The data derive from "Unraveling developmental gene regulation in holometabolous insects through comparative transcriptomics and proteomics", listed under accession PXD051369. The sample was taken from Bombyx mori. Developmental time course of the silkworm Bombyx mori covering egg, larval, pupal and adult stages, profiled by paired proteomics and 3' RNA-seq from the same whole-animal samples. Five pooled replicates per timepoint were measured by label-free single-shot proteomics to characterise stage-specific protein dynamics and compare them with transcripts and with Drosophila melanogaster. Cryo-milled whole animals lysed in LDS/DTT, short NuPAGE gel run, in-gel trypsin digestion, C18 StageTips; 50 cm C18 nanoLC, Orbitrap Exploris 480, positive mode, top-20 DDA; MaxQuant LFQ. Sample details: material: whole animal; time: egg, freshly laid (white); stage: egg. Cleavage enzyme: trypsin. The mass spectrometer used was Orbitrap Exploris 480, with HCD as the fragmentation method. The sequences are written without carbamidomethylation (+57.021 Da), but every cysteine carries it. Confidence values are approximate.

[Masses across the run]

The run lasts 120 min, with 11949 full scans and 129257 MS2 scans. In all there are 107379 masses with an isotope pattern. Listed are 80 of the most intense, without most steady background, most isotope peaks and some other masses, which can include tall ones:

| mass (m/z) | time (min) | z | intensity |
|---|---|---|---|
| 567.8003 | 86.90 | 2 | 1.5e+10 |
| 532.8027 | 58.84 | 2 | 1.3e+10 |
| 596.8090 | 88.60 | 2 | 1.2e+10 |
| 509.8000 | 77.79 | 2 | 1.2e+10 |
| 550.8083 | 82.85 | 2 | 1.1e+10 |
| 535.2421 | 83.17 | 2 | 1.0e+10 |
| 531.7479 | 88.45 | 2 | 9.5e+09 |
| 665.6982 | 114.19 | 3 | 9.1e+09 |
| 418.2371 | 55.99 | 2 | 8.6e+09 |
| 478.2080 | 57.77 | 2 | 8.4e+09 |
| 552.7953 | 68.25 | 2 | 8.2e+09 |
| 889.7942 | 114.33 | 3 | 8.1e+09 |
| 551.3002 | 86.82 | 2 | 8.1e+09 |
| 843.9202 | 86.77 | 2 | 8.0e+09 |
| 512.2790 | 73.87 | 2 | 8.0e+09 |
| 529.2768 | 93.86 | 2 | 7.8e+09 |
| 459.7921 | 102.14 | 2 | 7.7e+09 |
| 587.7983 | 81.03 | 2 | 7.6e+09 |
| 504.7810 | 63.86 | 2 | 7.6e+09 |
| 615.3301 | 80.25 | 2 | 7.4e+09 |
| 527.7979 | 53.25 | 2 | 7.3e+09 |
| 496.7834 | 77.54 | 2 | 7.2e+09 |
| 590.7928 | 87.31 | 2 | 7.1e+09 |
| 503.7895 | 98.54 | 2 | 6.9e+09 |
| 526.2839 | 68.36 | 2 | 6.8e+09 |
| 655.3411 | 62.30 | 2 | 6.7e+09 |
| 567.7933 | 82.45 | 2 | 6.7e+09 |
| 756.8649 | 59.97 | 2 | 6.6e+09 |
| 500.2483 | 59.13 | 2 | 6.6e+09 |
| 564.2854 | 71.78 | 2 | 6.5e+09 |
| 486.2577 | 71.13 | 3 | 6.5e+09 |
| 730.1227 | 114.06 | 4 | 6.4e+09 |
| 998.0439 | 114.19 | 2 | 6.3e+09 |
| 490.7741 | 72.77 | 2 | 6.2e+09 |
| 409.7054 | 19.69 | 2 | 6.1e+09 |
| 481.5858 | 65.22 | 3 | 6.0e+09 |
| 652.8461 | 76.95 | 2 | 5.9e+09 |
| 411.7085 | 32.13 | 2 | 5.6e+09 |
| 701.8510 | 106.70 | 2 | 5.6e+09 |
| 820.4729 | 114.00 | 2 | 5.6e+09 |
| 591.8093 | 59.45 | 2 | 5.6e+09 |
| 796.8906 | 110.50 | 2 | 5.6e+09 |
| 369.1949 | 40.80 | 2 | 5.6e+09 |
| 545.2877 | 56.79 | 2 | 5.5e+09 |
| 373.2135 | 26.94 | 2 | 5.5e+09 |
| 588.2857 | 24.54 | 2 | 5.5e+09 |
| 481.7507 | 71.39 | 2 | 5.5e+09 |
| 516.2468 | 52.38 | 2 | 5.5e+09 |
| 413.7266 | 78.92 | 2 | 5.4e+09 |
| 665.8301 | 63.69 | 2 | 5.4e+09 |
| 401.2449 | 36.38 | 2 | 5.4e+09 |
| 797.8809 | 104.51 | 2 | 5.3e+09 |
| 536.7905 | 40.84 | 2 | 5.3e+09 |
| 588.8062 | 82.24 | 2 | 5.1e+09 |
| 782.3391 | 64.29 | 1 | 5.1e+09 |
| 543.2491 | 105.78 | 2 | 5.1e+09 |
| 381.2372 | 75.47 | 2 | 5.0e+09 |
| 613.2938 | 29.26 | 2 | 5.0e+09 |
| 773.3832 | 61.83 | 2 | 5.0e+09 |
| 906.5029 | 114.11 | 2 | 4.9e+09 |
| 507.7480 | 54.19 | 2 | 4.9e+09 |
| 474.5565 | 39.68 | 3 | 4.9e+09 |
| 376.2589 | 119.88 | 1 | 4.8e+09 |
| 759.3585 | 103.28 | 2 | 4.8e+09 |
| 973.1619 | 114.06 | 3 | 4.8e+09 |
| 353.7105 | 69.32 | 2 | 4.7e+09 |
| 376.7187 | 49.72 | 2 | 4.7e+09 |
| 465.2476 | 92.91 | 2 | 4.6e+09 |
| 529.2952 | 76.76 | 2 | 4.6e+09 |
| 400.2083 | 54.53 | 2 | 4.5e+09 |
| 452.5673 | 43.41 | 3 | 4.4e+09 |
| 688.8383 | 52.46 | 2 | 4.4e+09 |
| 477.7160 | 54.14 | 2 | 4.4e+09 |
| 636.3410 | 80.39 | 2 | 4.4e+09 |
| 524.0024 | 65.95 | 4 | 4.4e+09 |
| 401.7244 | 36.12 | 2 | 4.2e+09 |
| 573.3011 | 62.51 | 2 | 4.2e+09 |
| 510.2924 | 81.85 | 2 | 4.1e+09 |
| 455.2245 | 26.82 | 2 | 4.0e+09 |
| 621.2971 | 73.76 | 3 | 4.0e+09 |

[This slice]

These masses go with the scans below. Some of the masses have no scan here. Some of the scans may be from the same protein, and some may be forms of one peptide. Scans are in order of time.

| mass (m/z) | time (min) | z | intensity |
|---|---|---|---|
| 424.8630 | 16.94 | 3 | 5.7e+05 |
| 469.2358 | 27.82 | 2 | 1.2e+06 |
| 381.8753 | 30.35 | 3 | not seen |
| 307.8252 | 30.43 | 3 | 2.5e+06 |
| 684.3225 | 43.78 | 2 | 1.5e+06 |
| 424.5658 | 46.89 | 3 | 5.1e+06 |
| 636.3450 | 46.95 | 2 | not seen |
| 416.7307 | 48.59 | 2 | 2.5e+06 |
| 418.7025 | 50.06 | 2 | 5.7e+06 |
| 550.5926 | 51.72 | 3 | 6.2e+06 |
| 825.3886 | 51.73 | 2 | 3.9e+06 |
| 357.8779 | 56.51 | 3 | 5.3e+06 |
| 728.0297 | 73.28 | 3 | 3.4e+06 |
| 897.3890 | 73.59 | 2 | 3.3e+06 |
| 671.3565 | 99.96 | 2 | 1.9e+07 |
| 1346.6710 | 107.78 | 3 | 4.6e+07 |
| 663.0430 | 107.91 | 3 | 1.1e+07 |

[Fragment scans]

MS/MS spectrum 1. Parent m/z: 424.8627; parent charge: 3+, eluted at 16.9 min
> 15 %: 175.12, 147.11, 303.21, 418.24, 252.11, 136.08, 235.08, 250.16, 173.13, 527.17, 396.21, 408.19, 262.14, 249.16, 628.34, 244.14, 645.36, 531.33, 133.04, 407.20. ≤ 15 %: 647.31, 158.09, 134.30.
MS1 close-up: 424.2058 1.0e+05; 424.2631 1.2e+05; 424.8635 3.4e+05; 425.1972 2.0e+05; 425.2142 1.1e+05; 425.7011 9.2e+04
Leading candidate: NHCDTNLDKR
Probability: 0.99
Explained peaks: imm C(cam) at 133.04, y(1)-NH3 at 158.09, y(1) at 175.12, b(2)-NH3 at 235.08, b(2) at 252.11, y(2) at 303.21, y(3) at 418.24, b(4) at 527.17, y(4) at 531.33, y(5)-NH3 at 628.34, y(5) at 645.36

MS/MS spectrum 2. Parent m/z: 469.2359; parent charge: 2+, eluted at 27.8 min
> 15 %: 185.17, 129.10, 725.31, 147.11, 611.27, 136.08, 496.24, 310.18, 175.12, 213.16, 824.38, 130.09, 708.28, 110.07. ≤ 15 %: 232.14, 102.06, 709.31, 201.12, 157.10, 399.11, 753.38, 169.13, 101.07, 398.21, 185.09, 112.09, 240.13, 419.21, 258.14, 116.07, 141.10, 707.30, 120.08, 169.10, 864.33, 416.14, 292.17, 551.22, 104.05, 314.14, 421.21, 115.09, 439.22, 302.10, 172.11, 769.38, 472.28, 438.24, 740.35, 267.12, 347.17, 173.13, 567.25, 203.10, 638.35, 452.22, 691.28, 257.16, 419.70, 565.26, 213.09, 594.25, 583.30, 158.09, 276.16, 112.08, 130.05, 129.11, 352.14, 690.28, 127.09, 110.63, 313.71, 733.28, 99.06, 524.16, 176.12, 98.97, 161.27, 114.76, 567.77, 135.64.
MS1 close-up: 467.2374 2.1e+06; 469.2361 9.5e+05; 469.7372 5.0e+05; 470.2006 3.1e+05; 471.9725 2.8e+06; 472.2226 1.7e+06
Leading candidate: IVNN(+0.98)GEYK
Probability: 0.99
Explained peaks: imm E at 102.06, y(1)-H2O at 129.10, y(1)-NH3 at 130.09, imm Y at 136.08, y(1) at 147.11, a(2) at 185.17, b(2) at 213.16, y(2)-H2O at 292.17, N(+0.98)GE internal at 302.10, y(2) at 310.18, NN(+0.98)GE internal at 416.14, y(3)-H2O at 421.21, y(3) at 439.22, y(4) at 496.24, y(5)-NH3 at 594.25, y(5) at 611.27, y(6)-H2O at 707.30, y(6)-NH3 at 708.28, y(6) at 725.31, y(7) at 824.38

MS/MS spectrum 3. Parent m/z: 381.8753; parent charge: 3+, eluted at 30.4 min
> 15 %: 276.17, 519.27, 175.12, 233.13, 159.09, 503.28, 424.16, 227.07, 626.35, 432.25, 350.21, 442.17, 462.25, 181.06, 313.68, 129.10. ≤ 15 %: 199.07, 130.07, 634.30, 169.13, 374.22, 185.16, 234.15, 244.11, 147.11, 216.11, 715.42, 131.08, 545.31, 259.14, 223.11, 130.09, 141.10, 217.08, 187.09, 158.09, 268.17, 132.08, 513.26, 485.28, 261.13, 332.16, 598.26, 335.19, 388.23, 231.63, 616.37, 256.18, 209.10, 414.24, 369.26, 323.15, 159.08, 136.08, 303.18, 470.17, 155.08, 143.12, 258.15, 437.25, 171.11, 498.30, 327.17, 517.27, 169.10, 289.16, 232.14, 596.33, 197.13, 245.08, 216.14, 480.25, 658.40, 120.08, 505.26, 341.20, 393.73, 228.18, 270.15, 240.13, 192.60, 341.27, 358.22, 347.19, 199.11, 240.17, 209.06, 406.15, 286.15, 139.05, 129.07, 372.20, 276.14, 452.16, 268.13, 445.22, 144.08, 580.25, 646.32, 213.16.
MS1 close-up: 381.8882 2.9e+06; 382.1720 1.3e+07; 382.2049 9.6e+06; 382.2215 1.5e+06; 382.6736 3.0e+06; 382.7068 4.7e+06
Leading candidate: RVIEEEVNR
Probability: 0.90
Explained peaks: y(1)-NH3 at 158.09, y(1) at 175.12, a(2) at 228.18, b(2) at 256.18, y(4)++ at 259.14, y(2) at 289.16, a(3) at 341.27, b(3) at 369.26, y(3) at 388.23, b(4) at 498.30, y(4) at 517.27, y(5) at 646.32
Likely co-fragmented peptide: M(+15.99)IAPTSK (2+), giving y(1) at 147.11, y(2) at 234.15, b(2) at 261.13, b(3) at 332.16, y(3) at 335.19, y(4) at 432.25, y(5) at 503.28, y(6) at 616.37

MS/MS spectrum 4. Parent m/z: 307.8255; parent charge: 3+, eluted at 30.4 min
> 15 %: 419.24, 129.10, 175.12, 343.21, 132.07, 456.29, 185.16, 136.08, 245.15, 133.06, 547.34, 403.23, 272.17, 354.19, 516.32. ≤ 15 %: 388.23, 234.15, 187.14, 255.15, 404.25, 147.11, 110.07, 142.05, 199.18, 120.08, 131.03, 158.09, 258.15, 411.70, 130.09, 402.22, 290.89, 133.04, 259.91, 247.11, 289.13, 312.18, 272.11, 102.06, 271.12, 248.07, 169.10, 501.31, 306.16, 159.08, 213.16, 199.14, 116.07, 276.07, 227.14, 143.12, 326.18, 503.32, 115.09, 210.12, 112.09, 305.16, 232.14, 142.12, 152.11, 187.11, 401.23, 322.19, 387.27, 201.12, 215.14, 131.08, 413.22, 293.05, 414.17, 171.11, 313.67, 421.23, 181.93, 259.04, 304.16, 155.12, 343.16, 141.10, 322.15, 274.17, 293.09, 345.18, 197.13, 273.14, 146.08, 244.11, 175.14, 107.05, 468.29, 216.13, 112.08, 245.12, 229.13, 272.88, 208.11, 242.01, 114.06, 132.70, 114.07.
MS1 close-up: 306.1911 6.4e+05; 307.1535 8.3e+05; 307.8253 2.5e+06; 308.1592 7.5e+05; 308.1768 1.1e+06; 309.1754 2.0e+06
Leading candidate: VDCKPFR
Probability: 0.99
Explained peaks: imm R-NH3 at 112.09, imm F at 120.08, imm C(cam) at 133.04, y(1)-NH3 at 158.09, y(1) at 175.12, a(2) at 187.11, y(3)++ at 210.12, y(4)++ at 274.17, y(2)-NH3 at 305.16, y(2) at 322.19, y(5)++ at 354.19, y(3)-H2O at 401.23, y(3)-NH3 at 402.22, y(6)++ at 411.70, y(3) at 419.24, y(4) at 547.34

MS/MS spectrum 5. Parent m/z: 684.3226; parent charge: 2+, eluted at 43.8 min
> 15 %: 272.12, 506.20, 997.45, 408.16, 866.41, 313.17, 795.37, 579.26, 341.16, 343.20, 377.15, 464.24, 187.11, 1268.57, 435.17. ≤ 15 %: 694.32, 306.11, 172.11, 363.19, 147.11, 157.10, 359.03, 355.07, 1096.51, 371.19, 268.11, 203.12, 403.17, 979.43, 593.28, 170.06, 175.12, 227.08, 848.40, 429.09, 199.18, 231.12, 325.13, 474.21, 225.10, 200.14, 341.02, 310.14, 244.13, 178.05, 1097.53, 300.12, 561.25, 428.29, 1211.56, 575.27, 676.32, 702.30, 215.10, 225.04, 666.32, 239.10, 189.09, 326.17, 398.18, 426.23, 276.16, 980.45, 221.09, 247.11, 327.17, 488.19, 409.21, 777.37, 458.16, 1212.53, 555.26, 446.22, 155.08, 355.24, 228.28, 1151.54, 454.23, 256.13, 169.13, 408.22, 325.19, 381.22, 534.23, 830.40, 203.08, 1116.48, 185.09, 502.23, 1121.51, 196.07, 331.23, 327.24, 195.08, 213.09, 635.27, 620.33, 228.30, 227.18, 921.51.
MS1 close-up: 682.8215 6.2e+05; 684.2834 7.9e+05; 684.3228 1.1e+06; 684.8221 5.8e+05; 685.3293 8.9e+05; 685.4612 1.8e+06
Leading candidate: VGDVMATTETSEK
Probability: 0.99
Explained peaks: y(1) at 147.11, b(2) at 157.10, a(3) at 244.13, b(3) at 272.12, y(2) at 276.16, a(4) at 343.20, y(3) at 363.19, b(4) at 371.19, GDVM internal at 403.17, y(4)-H2O at 446.22, y(4) at 464.24, b(5) at 502.23, b(6)-H2O at 555.26, y(5)-H2O at 575.27, y(5) at 593.28, y(6)-H2O at 676.32, y(6) at 694.32, y(7) at 795.37, y(8)-H2O at 848.40, y(8) at 866.41, y(9)-H2O at 979.43, y(9) at 997.45, y(10) at 1096.51, y(11) at 1211.56, y(12) at 1268.57

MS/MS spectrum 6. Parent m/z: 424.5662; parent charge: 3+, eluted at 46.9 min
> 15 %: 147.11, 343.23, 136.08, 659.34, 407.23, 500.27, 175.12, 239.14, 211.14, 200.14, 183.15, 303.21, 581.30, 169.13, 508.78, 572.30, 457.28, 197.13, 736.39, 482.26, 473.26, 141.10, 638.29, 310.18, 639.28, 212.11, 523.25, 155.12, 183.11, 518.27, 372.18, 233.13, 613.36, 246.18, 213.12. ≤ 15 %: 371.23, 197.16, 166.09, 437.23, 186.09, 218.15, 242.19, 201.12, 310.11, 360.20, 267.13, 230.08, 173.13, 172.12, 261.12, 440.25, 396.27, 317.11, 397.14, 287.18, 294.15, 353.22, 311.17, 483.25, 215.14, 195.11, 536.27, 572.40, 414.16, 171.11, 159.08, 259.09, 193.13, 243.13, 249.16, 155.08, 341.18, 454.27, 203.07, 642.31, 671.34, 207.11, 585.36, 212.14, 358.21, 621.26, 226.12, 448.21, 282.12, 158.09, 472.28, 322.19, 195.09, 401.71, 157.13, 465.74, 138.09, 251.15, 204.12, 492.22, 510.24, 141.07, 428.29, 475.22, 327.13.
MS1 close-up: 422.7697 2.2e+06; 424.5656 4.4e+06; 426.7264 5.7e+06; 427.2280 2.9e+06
Leading candidate: KLEELSDNPVK
Probability: 0.99
Explained peaks: y(1) at 147.11, y(3)++ at 172.12, b(2) at 242.19, y(2) at 246.18, NPV internal at 311.17, SDN internal at 317.11, DNP internal at 327.13, y(3) at 343.23, b(3)-H2O at 353.22, b(3) at 371.23, LEE internal at 372.18, SDNP internal at 414.16, y(4)-NH3 at 440.25, y(4) at 457.28, a(4) at 472.28, b(4)-H2O at 482.26, b(4) at 500.27, y(5) at 572.30, a(5) at 585.36, b(5) at 613.36, y(6)-NH3 at 642.31, y(6) at 659.34

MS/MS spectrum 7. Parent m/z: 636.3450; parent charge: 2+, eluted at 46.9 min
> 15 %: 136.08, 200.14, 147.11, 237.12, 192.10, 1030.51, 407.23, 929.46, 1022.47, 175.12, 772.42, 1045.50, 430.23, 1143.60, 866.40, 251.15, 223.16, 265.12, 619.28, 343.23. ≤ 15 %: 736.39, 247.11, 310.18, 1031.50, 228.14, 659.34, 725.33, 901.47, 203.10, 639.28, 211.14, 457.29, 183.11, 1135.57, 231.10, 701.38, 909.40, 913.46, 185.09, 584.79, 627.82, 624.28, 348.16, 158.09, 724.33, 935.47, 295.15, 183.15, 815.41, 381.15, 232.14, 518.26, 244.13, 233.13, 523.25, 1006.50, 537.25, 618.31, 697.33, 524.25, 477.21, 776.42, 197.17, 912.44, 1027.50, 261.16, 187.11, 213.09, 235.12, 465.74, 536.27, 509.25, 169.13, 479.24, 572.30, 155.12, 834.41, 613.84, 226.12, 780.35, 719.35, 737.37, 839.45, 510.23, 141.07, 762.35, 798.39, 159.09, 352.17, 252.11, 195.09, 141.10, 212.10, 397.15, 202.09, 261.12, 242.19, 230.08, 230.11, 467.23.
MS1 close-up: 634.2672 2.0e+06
Same neutral mass as scan 6, in a different charge state and at about the same time. Recurring here: that scan's b(2), y(1), y(3), y(4), y(5) and y(6).
Leading candidate: KLEELSDNPVK
Probability: 0.99
Explained peaks: y(1) at 147.11, b(2) at 242.19, y(3) at 343.23, y(4) at 457.29, y(5) at 572.30, y(6) at 659.34, y(7) at 772.42, b(7)-NH3 at 798.39, b(7) at 815.41, y(8) at 901.47, b(8)-NH3 at 912.44, b(8) at 929.46, y(9) at 1030.51, y(10) at 1143.60

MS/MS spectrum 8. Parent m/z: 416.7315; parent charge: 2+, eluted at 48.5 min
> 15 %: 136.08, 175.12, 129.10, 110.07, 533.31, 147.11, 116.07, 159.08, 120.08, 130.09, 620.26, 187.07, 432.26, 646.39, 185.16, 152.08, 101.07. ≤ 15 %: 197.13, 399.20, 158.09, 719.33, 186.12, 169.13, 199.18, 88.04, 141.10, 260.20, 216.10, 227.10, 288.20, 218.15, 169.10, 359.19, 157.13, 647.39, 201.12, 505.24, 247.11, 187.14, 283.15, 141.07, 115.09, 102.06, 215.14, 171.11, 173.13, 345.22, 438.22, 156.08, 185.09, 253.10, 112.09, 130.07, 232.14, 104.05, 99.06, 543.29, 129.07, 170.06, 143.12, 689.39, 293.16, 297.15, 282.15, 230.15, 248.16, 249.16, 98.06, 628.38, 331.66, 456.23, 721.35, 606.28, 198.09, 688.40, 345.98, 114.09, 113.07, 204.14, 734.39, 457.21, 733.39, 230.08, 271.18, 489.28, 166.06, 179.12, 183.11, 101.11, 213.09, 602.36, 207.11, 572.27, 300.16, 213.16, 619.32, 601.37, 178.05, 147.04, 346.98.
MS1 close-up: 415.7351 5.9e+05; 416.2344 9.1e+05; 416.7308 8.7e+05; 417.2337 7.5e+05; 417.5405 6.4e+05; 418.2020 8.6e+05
Leading candidate: DALTSGIR
Probability: 0.90
Explained peaks: a(1) at 88.04, imm R-NH3 at 112.09, y(1)-NH3 at 158.09, a(2) at 159.08, y(1) at 175.12, b(2) at 187.07, y(2)-NH3 at 271.18, y(2) at 288.20, b(3) at 300.16, y(3) at 345.22, LTSG internal at 359.19, y(4) at 432.26, y(5) at 533.31, y(6)-H2O at 628.38, y(6) at 646.39

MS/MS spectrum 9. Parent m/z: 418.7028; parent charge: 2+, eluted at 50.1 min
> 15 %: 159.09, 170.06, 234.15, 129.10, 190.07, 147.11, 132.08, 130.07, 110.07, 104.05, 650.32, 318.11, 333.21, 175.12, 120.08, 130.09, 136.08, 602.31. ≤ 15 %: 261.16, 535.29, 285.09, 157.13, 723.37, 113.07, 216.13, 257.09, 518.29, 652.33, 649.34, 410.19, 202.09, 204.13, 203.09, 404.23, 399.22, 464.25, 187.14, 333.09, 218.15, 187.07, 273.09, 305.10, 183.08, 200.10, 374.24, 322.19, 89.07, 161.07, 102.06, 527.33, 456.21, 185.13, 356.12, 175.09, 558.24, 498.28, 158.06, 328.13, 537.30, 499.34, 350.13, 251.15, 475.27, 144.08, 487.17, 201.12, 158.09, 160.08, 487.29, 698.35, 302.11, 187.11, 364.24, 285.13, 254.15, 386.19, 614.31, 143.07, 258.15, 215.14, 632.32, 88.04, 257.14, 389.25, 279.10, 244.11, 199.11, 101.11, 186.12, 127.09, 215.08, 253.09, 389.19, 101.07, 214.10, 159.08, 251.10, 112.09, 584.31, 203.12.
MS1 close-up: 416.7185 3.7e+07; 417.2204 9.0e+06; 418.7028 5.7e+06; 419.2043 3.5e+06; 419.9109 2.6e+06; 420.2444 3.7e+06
Leading candidate: WDAMVSK
Probability: 0.99
Explained peaks: imm D at 88.04, imm K at 101.11, imm M at 104.05, y(1)-H2O at 129.10, y(1)-NH3 at 130.09, y(1) at 147.11, imm W at 159.09, y(2)-H2O at 216.13, y(2) at 234.15, b(2) at 302.11, DAM internal at 318.11, y(3) at 333.21, AMVS internal at 389.19, precursor-NH3++ at 410.19, y(4) at 464.25, y(5) at 535.29, y(6) at 650.32

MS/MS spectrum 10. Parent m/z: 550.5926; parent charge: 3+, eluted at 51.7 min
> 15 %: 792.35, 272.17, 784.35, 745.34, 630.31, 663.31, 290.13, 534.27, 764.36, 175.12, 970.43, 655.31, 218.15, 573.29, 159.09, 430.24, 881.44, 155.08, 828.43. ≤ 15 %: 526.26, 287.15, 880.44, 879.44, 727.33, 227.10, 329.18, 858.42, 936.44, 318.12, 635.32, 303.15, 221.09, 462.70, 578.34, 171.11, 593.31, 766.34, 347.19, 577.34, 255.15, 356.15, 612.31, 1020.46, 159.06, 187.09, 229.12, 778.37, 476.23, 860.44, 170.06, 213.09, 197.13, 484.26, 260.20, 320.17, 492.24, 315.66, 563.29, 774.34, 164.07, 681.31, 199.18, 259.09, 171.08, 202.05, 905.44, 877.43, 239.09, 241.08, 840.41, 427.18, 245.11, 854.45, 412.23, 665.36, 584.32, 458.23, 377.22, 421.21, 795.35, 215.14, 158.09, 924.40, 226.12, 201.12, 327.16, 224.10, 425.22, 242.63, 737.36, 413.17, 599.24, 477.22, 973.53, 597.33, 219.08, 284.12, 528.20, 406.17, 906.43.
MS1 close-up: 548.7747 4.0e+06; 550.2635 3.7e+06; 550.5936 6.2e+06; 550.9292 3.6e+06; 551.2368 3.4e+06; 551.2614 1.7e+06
Leading candidate: YRVDEELDGPEEAK
Probability: 0.99
Explained peaks: y(2)-NH3 at 201.12, y(2) at 218.15, GPE internal at 284.12, y(5)++ at 287.15, b(2)-NH3 at 303.15, y(6)++ at 315.66, b(2) at 320.17, y(3)-H2O at 329.18, y(3) at 347.19, PEE internal at 356.15, GPEE internal at 413.17, PEEA internal at 427.18, y(4) at 476.23, b(4) at 534.27, y(5) at 573.29, y(6) at 630.31, a(5) at 635.32, b(5) at 663.31, y(7)-H2O at 727.33, y(7) at 745.34, a(6) at 764.36, b(6)-H2O at 774.34, b(6) at 792.35, y(8)-H2O at 840.41, y(8) at 858.42, b(7) at 905.44, y(9)-NH3 at 970.43, b(8) at 1020.46
Likely co-fragmented peptide: MWEETSYR (2+), giving y(1) at 175.12, y(3) at 425.22, y(4) at 526.26, y(5) at 655.31, y(6) at 784.35

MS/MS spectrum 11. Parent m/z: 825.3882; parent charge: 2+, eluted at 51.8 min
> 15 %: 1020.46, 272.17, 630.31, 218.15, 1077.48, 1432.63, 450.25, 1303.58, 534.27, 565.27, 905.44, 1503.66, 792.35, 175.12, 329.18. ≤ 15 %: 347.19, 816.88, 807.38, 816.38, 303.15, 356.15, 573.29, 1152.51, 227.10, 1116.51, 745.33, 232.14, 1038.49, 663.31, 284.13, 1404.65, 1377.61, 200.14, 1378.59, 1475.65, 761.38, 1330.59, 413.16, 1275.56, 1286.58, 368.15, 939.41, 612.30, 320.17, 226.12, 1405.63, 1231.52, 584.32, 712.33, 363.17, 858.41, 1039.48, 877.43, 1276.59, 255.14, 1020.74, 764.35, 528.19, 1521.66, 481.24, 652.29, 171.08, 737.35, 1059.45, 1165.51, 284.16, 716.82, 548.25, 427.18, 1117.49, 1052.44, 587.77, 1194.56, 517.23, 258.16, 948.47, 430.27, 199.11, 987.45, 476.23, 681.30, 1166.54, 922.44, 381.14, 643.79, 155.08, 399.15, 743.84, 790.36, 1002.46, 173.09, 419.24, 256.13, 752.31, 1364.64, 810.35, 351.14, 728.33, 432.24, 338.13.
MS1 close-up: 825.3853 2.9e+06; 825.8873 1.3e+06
The same neutral mass as scan 10, in a different charge state and at about the same time. Recurring here: that scan's b(8), y(2), y(3), y(4), y(5), y(6), y(7) and y(8).
Leading candidate: YRVDEELDGPEEAK
Probability: 0.99
Explained peaks: GP internal at 155.08, PE-CO internal at 199.11, y(2)-H2O at 200.14, y(2) at 218.15, PE internal at 227.10, GPE internal at 284.13, b(2)-NH3 at 303.15, b(2) at 320.17, y(3)-H2O at 329.18, PEE-H2O internal at 338.13, y(3) at 347.19, PEE internal at 356.15, DGPE internal at 399.15, GPEE internal at 413.16, b(3) at 419.24, PEEA internal at 427.18, y(4) at 476.23, b(4) at 534.27, y(5) at 573.29, b(10)++ at 587.77, y(6)-H2O at 612.30, y(6) at 630.31, b(11)-NH3++ at 643.79, b(11)++ at 652.29, b(5) at 663.31, b(12)++ at 716.82, y(13)++ at 743.84, y(7) at 745.33, b(6) at 792.35, precursor-H2O++ at 816.38, precursor-NH3++ at 816.88, y(8) at 858.41, b(7) at 905.44, y(9) at 987.45, b(8)-H2O at 1002.46, b(8) at 1020.46, b(9) at 1077.48, y(10) at 1116.51, y(11) at 1231.52, b(11) at 1303.58, y(12) at 1330.59, b(12) at 1432.63, b(13) at 1503.66

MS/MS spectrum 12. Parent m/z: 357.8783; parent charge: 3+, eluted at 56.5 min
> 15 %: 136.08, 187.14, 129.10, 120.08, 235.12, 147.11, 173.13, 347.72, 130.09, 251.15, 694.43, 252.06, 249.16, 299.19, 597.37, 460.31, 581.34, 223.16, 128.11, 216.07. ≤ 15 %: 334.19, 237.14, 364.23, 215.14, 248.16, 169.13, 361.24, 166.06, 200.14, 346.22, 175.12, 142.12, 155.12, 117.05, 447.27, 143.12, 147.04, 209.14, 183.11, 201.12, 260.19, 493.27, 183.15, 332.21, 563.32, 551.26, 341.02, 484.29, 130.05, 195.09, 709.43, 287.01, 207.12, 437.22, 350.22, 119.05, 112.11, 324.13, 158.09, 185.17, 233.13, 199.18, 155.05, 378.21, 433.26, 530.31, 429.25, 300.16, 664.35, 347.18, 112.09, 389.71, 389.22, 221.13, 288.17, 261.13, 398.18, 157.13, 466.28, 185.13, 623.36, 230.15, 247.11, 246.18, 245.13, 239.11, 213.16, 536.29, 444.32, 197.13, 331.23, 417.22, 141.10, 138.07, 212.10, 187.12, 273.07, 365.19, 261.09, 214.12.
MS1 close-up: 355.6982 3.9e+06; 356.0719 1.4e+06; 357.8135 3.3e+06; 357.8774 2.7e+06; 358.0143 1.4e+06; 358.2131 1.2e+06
Leading candidate: TLYPHVLTK
Probability: 0.99
Explained peaks: y(1)-H2O at 129.10, y(1)-NH3 at 130.09, imm Y at 136.08, y(1) at 147.11, a(2) at 187.14, b(2)-H2O at 197.13, b(2) at 215.14, y(2)-H2O at 230.15, y(2) at 248.16, y(5)++ at 299.19, PHV internal at 334.19, y(6)++ at 347.72, HVL internal at 350.22, y(3) at 361.24, YPH internal at 398.18, y(7)++ at 429.25, PHVL internal at 447.27, y(4) at 460.31, y(5) at 597.37, y(6) at 694.43

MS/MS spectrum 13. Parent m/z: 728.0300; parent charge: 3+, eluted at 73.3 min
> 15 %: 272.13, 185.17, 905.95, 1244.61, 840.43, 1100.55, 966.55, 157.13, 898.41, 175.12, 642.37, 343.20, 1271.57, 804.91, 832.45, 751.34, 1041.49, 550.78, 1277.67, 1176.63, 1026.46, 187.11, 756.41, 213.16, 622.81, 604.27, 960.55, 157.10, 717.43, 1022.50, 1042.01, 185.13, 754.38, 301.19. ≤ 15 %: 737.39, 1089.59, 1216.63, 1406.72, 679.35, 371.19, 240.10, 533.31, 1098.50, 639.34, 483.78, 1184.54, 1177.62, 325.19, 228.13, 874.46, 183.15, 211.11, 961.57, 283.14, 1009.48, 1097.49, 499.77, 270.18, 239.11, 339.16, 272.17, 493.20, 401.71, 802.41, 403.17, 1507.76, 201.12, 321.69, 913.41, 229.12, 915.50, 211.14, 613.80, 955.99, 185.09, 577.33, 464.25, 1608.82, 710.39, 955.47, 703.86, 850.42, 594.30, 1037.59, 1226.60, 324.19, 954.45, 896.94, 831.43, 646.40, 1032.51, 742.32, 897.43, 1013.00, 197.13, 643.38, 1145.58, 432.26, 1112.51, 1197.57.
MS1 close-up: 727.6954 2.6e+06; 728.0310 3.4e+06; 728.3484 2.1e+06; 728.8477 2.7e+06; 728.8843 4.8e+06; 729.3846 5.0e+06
Leading candidate: VGDVMATTETSEKDALTSGIR isolated at M+1
Probability: 0.99
Explained peaks: b(2) at 157.10, y(1) at 175.12, b(3) at 272.13, a(4) at 343.20, b(4) at 371.19, GDVM internal at 403.17, y(4) at 432.26, y(5) at 533.31, y(12)++ at 639.34, y(6) at 646.40, y(13)++ at 703.86, y(7) at 717.43, y(14)++ at 754.38, y(15)++ at 804.91, y(16)-H2O++ at 831.43, y(8) at 832.45, y(16)++ at 840.43, y(17)-H2O++ at 896.94, y(17)-NH3++ at 897.43, y(17)++ at 905.95, y(9) at 960.55, y(19)++ at 1013.00, y(20)-H2O++ at 1032.51, y(10) at 1089.59, y(11) at 1176.63, y(12) at 1277.67, y(13) at 1406.72, y(14) at 1507.76, y(15) at 1608.82

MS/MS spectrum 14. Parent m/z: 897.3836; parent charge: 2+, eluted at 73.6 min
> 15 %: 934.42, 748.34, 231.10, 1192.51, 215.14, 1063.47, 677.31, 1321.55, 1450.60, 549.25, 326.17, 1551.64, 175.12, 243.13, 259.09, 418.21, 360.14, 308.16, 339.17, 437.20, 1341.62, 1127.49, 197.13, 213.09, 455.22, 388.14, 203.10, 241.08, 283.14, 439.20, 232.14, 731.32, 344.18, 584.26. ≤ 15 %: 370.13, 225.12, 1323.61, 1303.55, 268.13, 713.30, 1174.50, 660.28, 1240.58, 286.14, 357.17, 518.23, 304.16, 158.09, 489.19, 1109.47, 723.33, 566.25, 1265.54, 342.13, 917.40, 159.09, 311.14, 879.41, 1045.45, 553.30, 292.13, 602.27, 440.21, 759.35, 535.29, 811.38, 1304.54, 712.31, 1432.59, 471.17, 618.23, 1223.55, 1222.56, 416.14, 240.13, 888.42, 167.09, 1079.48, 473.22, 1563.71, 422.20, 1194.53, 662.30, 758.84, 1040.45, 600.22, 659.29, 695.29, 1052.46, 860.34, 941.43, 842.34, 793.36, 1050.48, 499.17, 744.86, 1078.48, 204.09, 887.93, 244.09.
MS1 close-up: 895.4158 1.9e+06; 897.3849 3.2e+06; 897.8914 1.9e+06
Leading candidate: ELTEEEEWAQMNER
Probability: 0.99
Explained peaks: y(1)-NH3 at 158.09, imm W at 159.09, y(1) at 175.12, TE-CO internal at 203.10, TE-H2O internal at 213.09, a(2) at 215.14, b(2)-H2O at 225.12, TE internal at 231.10, EE-H2O internal at 241.08, b(2) at 243.13, NE internal at 244.09, EE internal at 259.09, y(2) at 304.16, b(3)-H2O at 326.17, TEE-H2O internal at 342.13, b(3) at 344.18, TEE internal at 360.14, EEE-H2O internal at 370.13, EEE internal at 388.14, y(3) at 418.21, b(4)-H2O at 455.22, b(4) at 473.22, TEEE internal at 489.19, y(4) at 549.25, b(5)-H2O at 584.26, b(5) at 602.27, y(5)-H2O at 659.29, y(5)-NH3 at 660.28, y(5) at 677.31, b(6)-H2O at 713.30, b(6) at 731.32, y(6) at 748.34, b(7)-H2O at 842.34, y(7)-NH3 at 917.40, y(7) at 934.42, y(8)-H2O at 1045.45, y(8) at 1063.47, y(9)-H2O at 1174.50, y(9) at 1192.51, y(10)-H2O at 1303.55, y(10)-NH3 at 1304.54, y(10) at 1321.55, y(11)-H2O at 1432.59, y(11) at 1450.60, y(12) at 1551.64

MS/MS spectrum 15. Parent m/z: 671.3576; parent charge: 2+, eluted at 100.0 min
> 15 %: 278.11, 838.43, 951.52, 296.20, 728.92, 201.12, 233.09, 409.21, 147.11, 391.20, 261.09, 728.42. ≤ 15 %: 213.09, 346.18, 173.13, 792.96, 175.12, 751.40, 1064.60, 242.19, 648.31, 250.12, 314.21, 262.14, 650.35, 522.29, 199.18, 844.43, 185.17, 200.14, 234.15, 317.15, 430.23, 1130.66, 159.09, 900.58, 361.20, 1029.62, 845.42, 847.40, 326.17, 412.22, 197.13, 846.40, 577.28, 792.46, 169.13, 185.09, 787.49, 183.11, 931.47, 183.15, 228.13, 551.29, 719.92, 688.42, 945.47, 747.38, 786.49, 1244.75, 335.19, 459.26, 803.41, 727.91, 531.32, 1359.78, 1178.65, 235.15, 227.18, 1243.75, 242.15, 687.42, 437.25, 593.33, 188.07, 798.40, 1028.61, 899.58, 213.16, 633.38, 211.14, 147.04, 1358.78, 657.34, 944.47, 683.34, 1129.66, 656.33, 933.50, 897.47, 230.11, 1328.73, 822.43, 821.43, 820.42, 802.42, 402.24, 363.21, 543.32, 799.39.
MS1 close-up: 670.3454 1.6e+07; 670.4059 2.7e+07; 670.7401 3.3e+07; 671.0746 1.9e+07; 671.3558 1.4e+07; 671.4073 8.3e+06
Leading candidate: YNILSTGALFDK
Probability: 0.99
Explained peaks: y(1) at 147.11, TGA internal at 230.11, GAL internal at 242.15, a(2) at 250.12, b(2)-NH3 at 261.09, y(2) at 262.14, b(2) at 278.11, ILS-H2O internal at 296.20, ILS internal at 314.21, STGA internal at 317.15, a(3) at 363.21, b(3) at 391.20, y(3) at 409.21, y(4) at 522.29, y(5) at 593.33, y(6) at 650.35, y(7) at 751.40, b(8)-H2O at 802.42, b(8) at 820.42, b(8) iso1 at 821.43, b(8) iso2 at 822.43, y(8) at 838.43, b(9) at 933.50, y(9) at 951.52, y(10) at 1064.60, y(11) at 1178.65

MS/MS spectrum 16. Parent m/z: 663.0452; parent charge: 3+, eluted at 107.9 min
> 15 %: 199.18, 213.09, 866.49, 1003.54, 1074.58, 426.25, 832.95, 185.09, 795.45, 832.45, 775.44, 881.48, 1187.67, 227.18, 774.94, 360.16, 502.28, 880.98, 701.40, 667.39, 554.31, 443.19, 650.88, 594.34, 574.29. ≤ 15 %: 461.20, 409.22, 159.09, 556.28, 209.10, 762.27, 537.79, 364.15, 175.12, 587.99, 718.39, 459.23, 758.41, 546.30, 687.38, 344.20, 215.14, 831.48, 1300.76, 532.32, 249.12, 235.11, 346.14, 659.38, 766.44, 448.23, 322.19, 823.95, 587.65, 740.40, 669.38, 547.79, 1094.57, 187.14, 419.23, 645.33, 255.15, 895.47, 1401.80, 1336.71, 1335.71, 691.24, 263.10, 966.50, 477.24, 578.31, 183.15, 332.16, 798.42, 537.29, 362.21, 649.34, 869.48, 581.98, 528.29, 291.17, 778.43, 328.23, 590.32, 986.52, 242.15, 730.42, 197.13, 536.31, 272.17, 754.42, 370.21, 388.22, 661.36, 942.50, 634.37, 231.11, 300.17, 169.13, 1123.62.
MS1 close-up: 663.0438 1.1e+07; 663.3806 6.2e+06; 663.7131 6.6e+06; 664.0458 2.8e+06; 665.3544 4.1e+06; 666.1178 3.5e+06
Leading candidate: LLPDFTLLAHAQLQPGPR
Probability: 0.99
Explained peaks: y(1) at 175.12, PD-CO internal at 185.09, TL-CO internal at 187.14, TL-H2O internal at 197.13, a(2) at 199.18, AH internal at 209.10, PD internal at 213.09, TL internal at 215.14, b(2) at 227.18, FT-H2O internal at 231.11, DF-CO internal at 235.11, QL internal at 242.15, FT internal at 249.12, y(2)-NH3 at 255.15, DF internal at 263.10, y(2) at 272.17, LAH internal at 322.19, TLL internal at 328.23, FTL-H2O internal at 344.20, DFT-H2O internal at 346.14, PDF internal at 360.16, FTL internal at 362.21, DFT internal at 364.15, y(4)-NH3 at 409.22, y(4) at 426.25, PDFT internal at 461.20, DFTL internal at 477.24, y(9)++ at 502.28, y(10)++ at 537.79, y(5) at 554.31, PDFTL internal at 574.29, y(16)+++ at 587.65, y(16)+++ iso1 at 587.99, y(11)++ at 594.34, y(12)++ at 650.88, a(6) at 659.38, y(6) at 667.39, b(6) at 687.38, y(13)++ at 701.40, y(14)++ at 774.94, y(14)++ iso1 at 775.44, y(7)-NH3 at 778.43, y(7) at 795.45, y(15)++ at 832.45, y(15)++ iso1 at 832.95, y(8) at 866.49, y(16)++ at 880.98, y(16)++ iso1 at 881.48, y(9)-NH3 at 986.52, y(9) at 1003.54, y(10) at 1074.58, y(11) at 1187.67, y(12) at 1300.76, y(13) at 1401.80

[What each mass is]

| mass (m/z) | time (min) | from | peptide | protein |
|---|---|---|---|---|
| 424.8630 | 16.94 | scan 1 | NHCDTNLDKR | Uncharacterized protein (A0A8R1WHV7) |
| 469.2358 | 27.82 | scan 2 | IVNN(+0.98)GEYK | Uncharacterized protein (A0A8R1WHV7) |
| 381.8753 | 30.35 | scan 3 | RVIEEEVNR | Uncharacterized protein (A0A8R1WHV7) |
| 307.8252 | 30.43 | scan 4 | VDCKPFR | Uncharacterized protein (A0A8R1WHV7) |
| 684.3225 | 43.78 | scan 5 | VGDVMATTETSEK | Uncharacterized protein (A0A8R1WHV7) |
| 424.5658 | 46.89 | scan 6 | KLEELSDNPVK | Uncharacterized protein (A0A8R1WHV7) |
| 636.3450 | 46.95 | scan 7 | KLEELSDNPVK | Uncharacterized protein (A0A8R1WHV7) |
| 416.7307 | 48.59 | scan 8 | DALTSGIR | Uncharacterized protein (A0A8R1WHV7) |
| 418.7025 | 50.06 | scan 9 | WDAMVSK | Uncharacterized protein (A0A8R1WHV7) |
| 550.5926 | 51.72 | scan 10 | YRVDEELDGPEEAK | Uncharacterized protein (A0A8R1WHV7) |
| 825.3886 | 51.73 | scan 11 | YRVDEELDGPEEAK | Uncharacterized protein (A0A8R1WHV7) |
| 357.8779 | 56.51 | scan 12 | TLYPHVLTK | Uncharacterized protein (A0A8R1WHV7) |
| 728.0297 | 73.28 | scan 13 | VGDVMATTETSEKDALTSGIR isolated at M+1 | Uncharacterized protein (A0A8R1WHV7) |
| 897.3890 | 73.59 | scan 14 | ELTEEEEWAQMNER | Uncharacterized protein (A0A8R1WHV7) |
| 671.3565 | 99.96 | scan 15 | YNILSTGALFDK | Uncharacterized protein (A0A8R1WHV7) |
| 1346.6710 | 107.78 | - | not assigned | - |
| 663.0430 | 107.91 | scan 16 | LLPDFTLLAHAQLQPGPR | Uncharacterized protein (A0A8R1WHV7) |

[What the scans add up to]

- Scans 1, 2, 3, 4, 5, 6, 7, 8, 9, 10, 11, 12, 13, 14, 15 and 16: 14 peptides of Uncharacterized protein (A0A8R1WHV7). These scans cover residues 195-208, 230-240, 366-386, 413-420, 469-477, 515-523, 675-706, 730-751, 754-760 and 767-773 of its 1282 residues.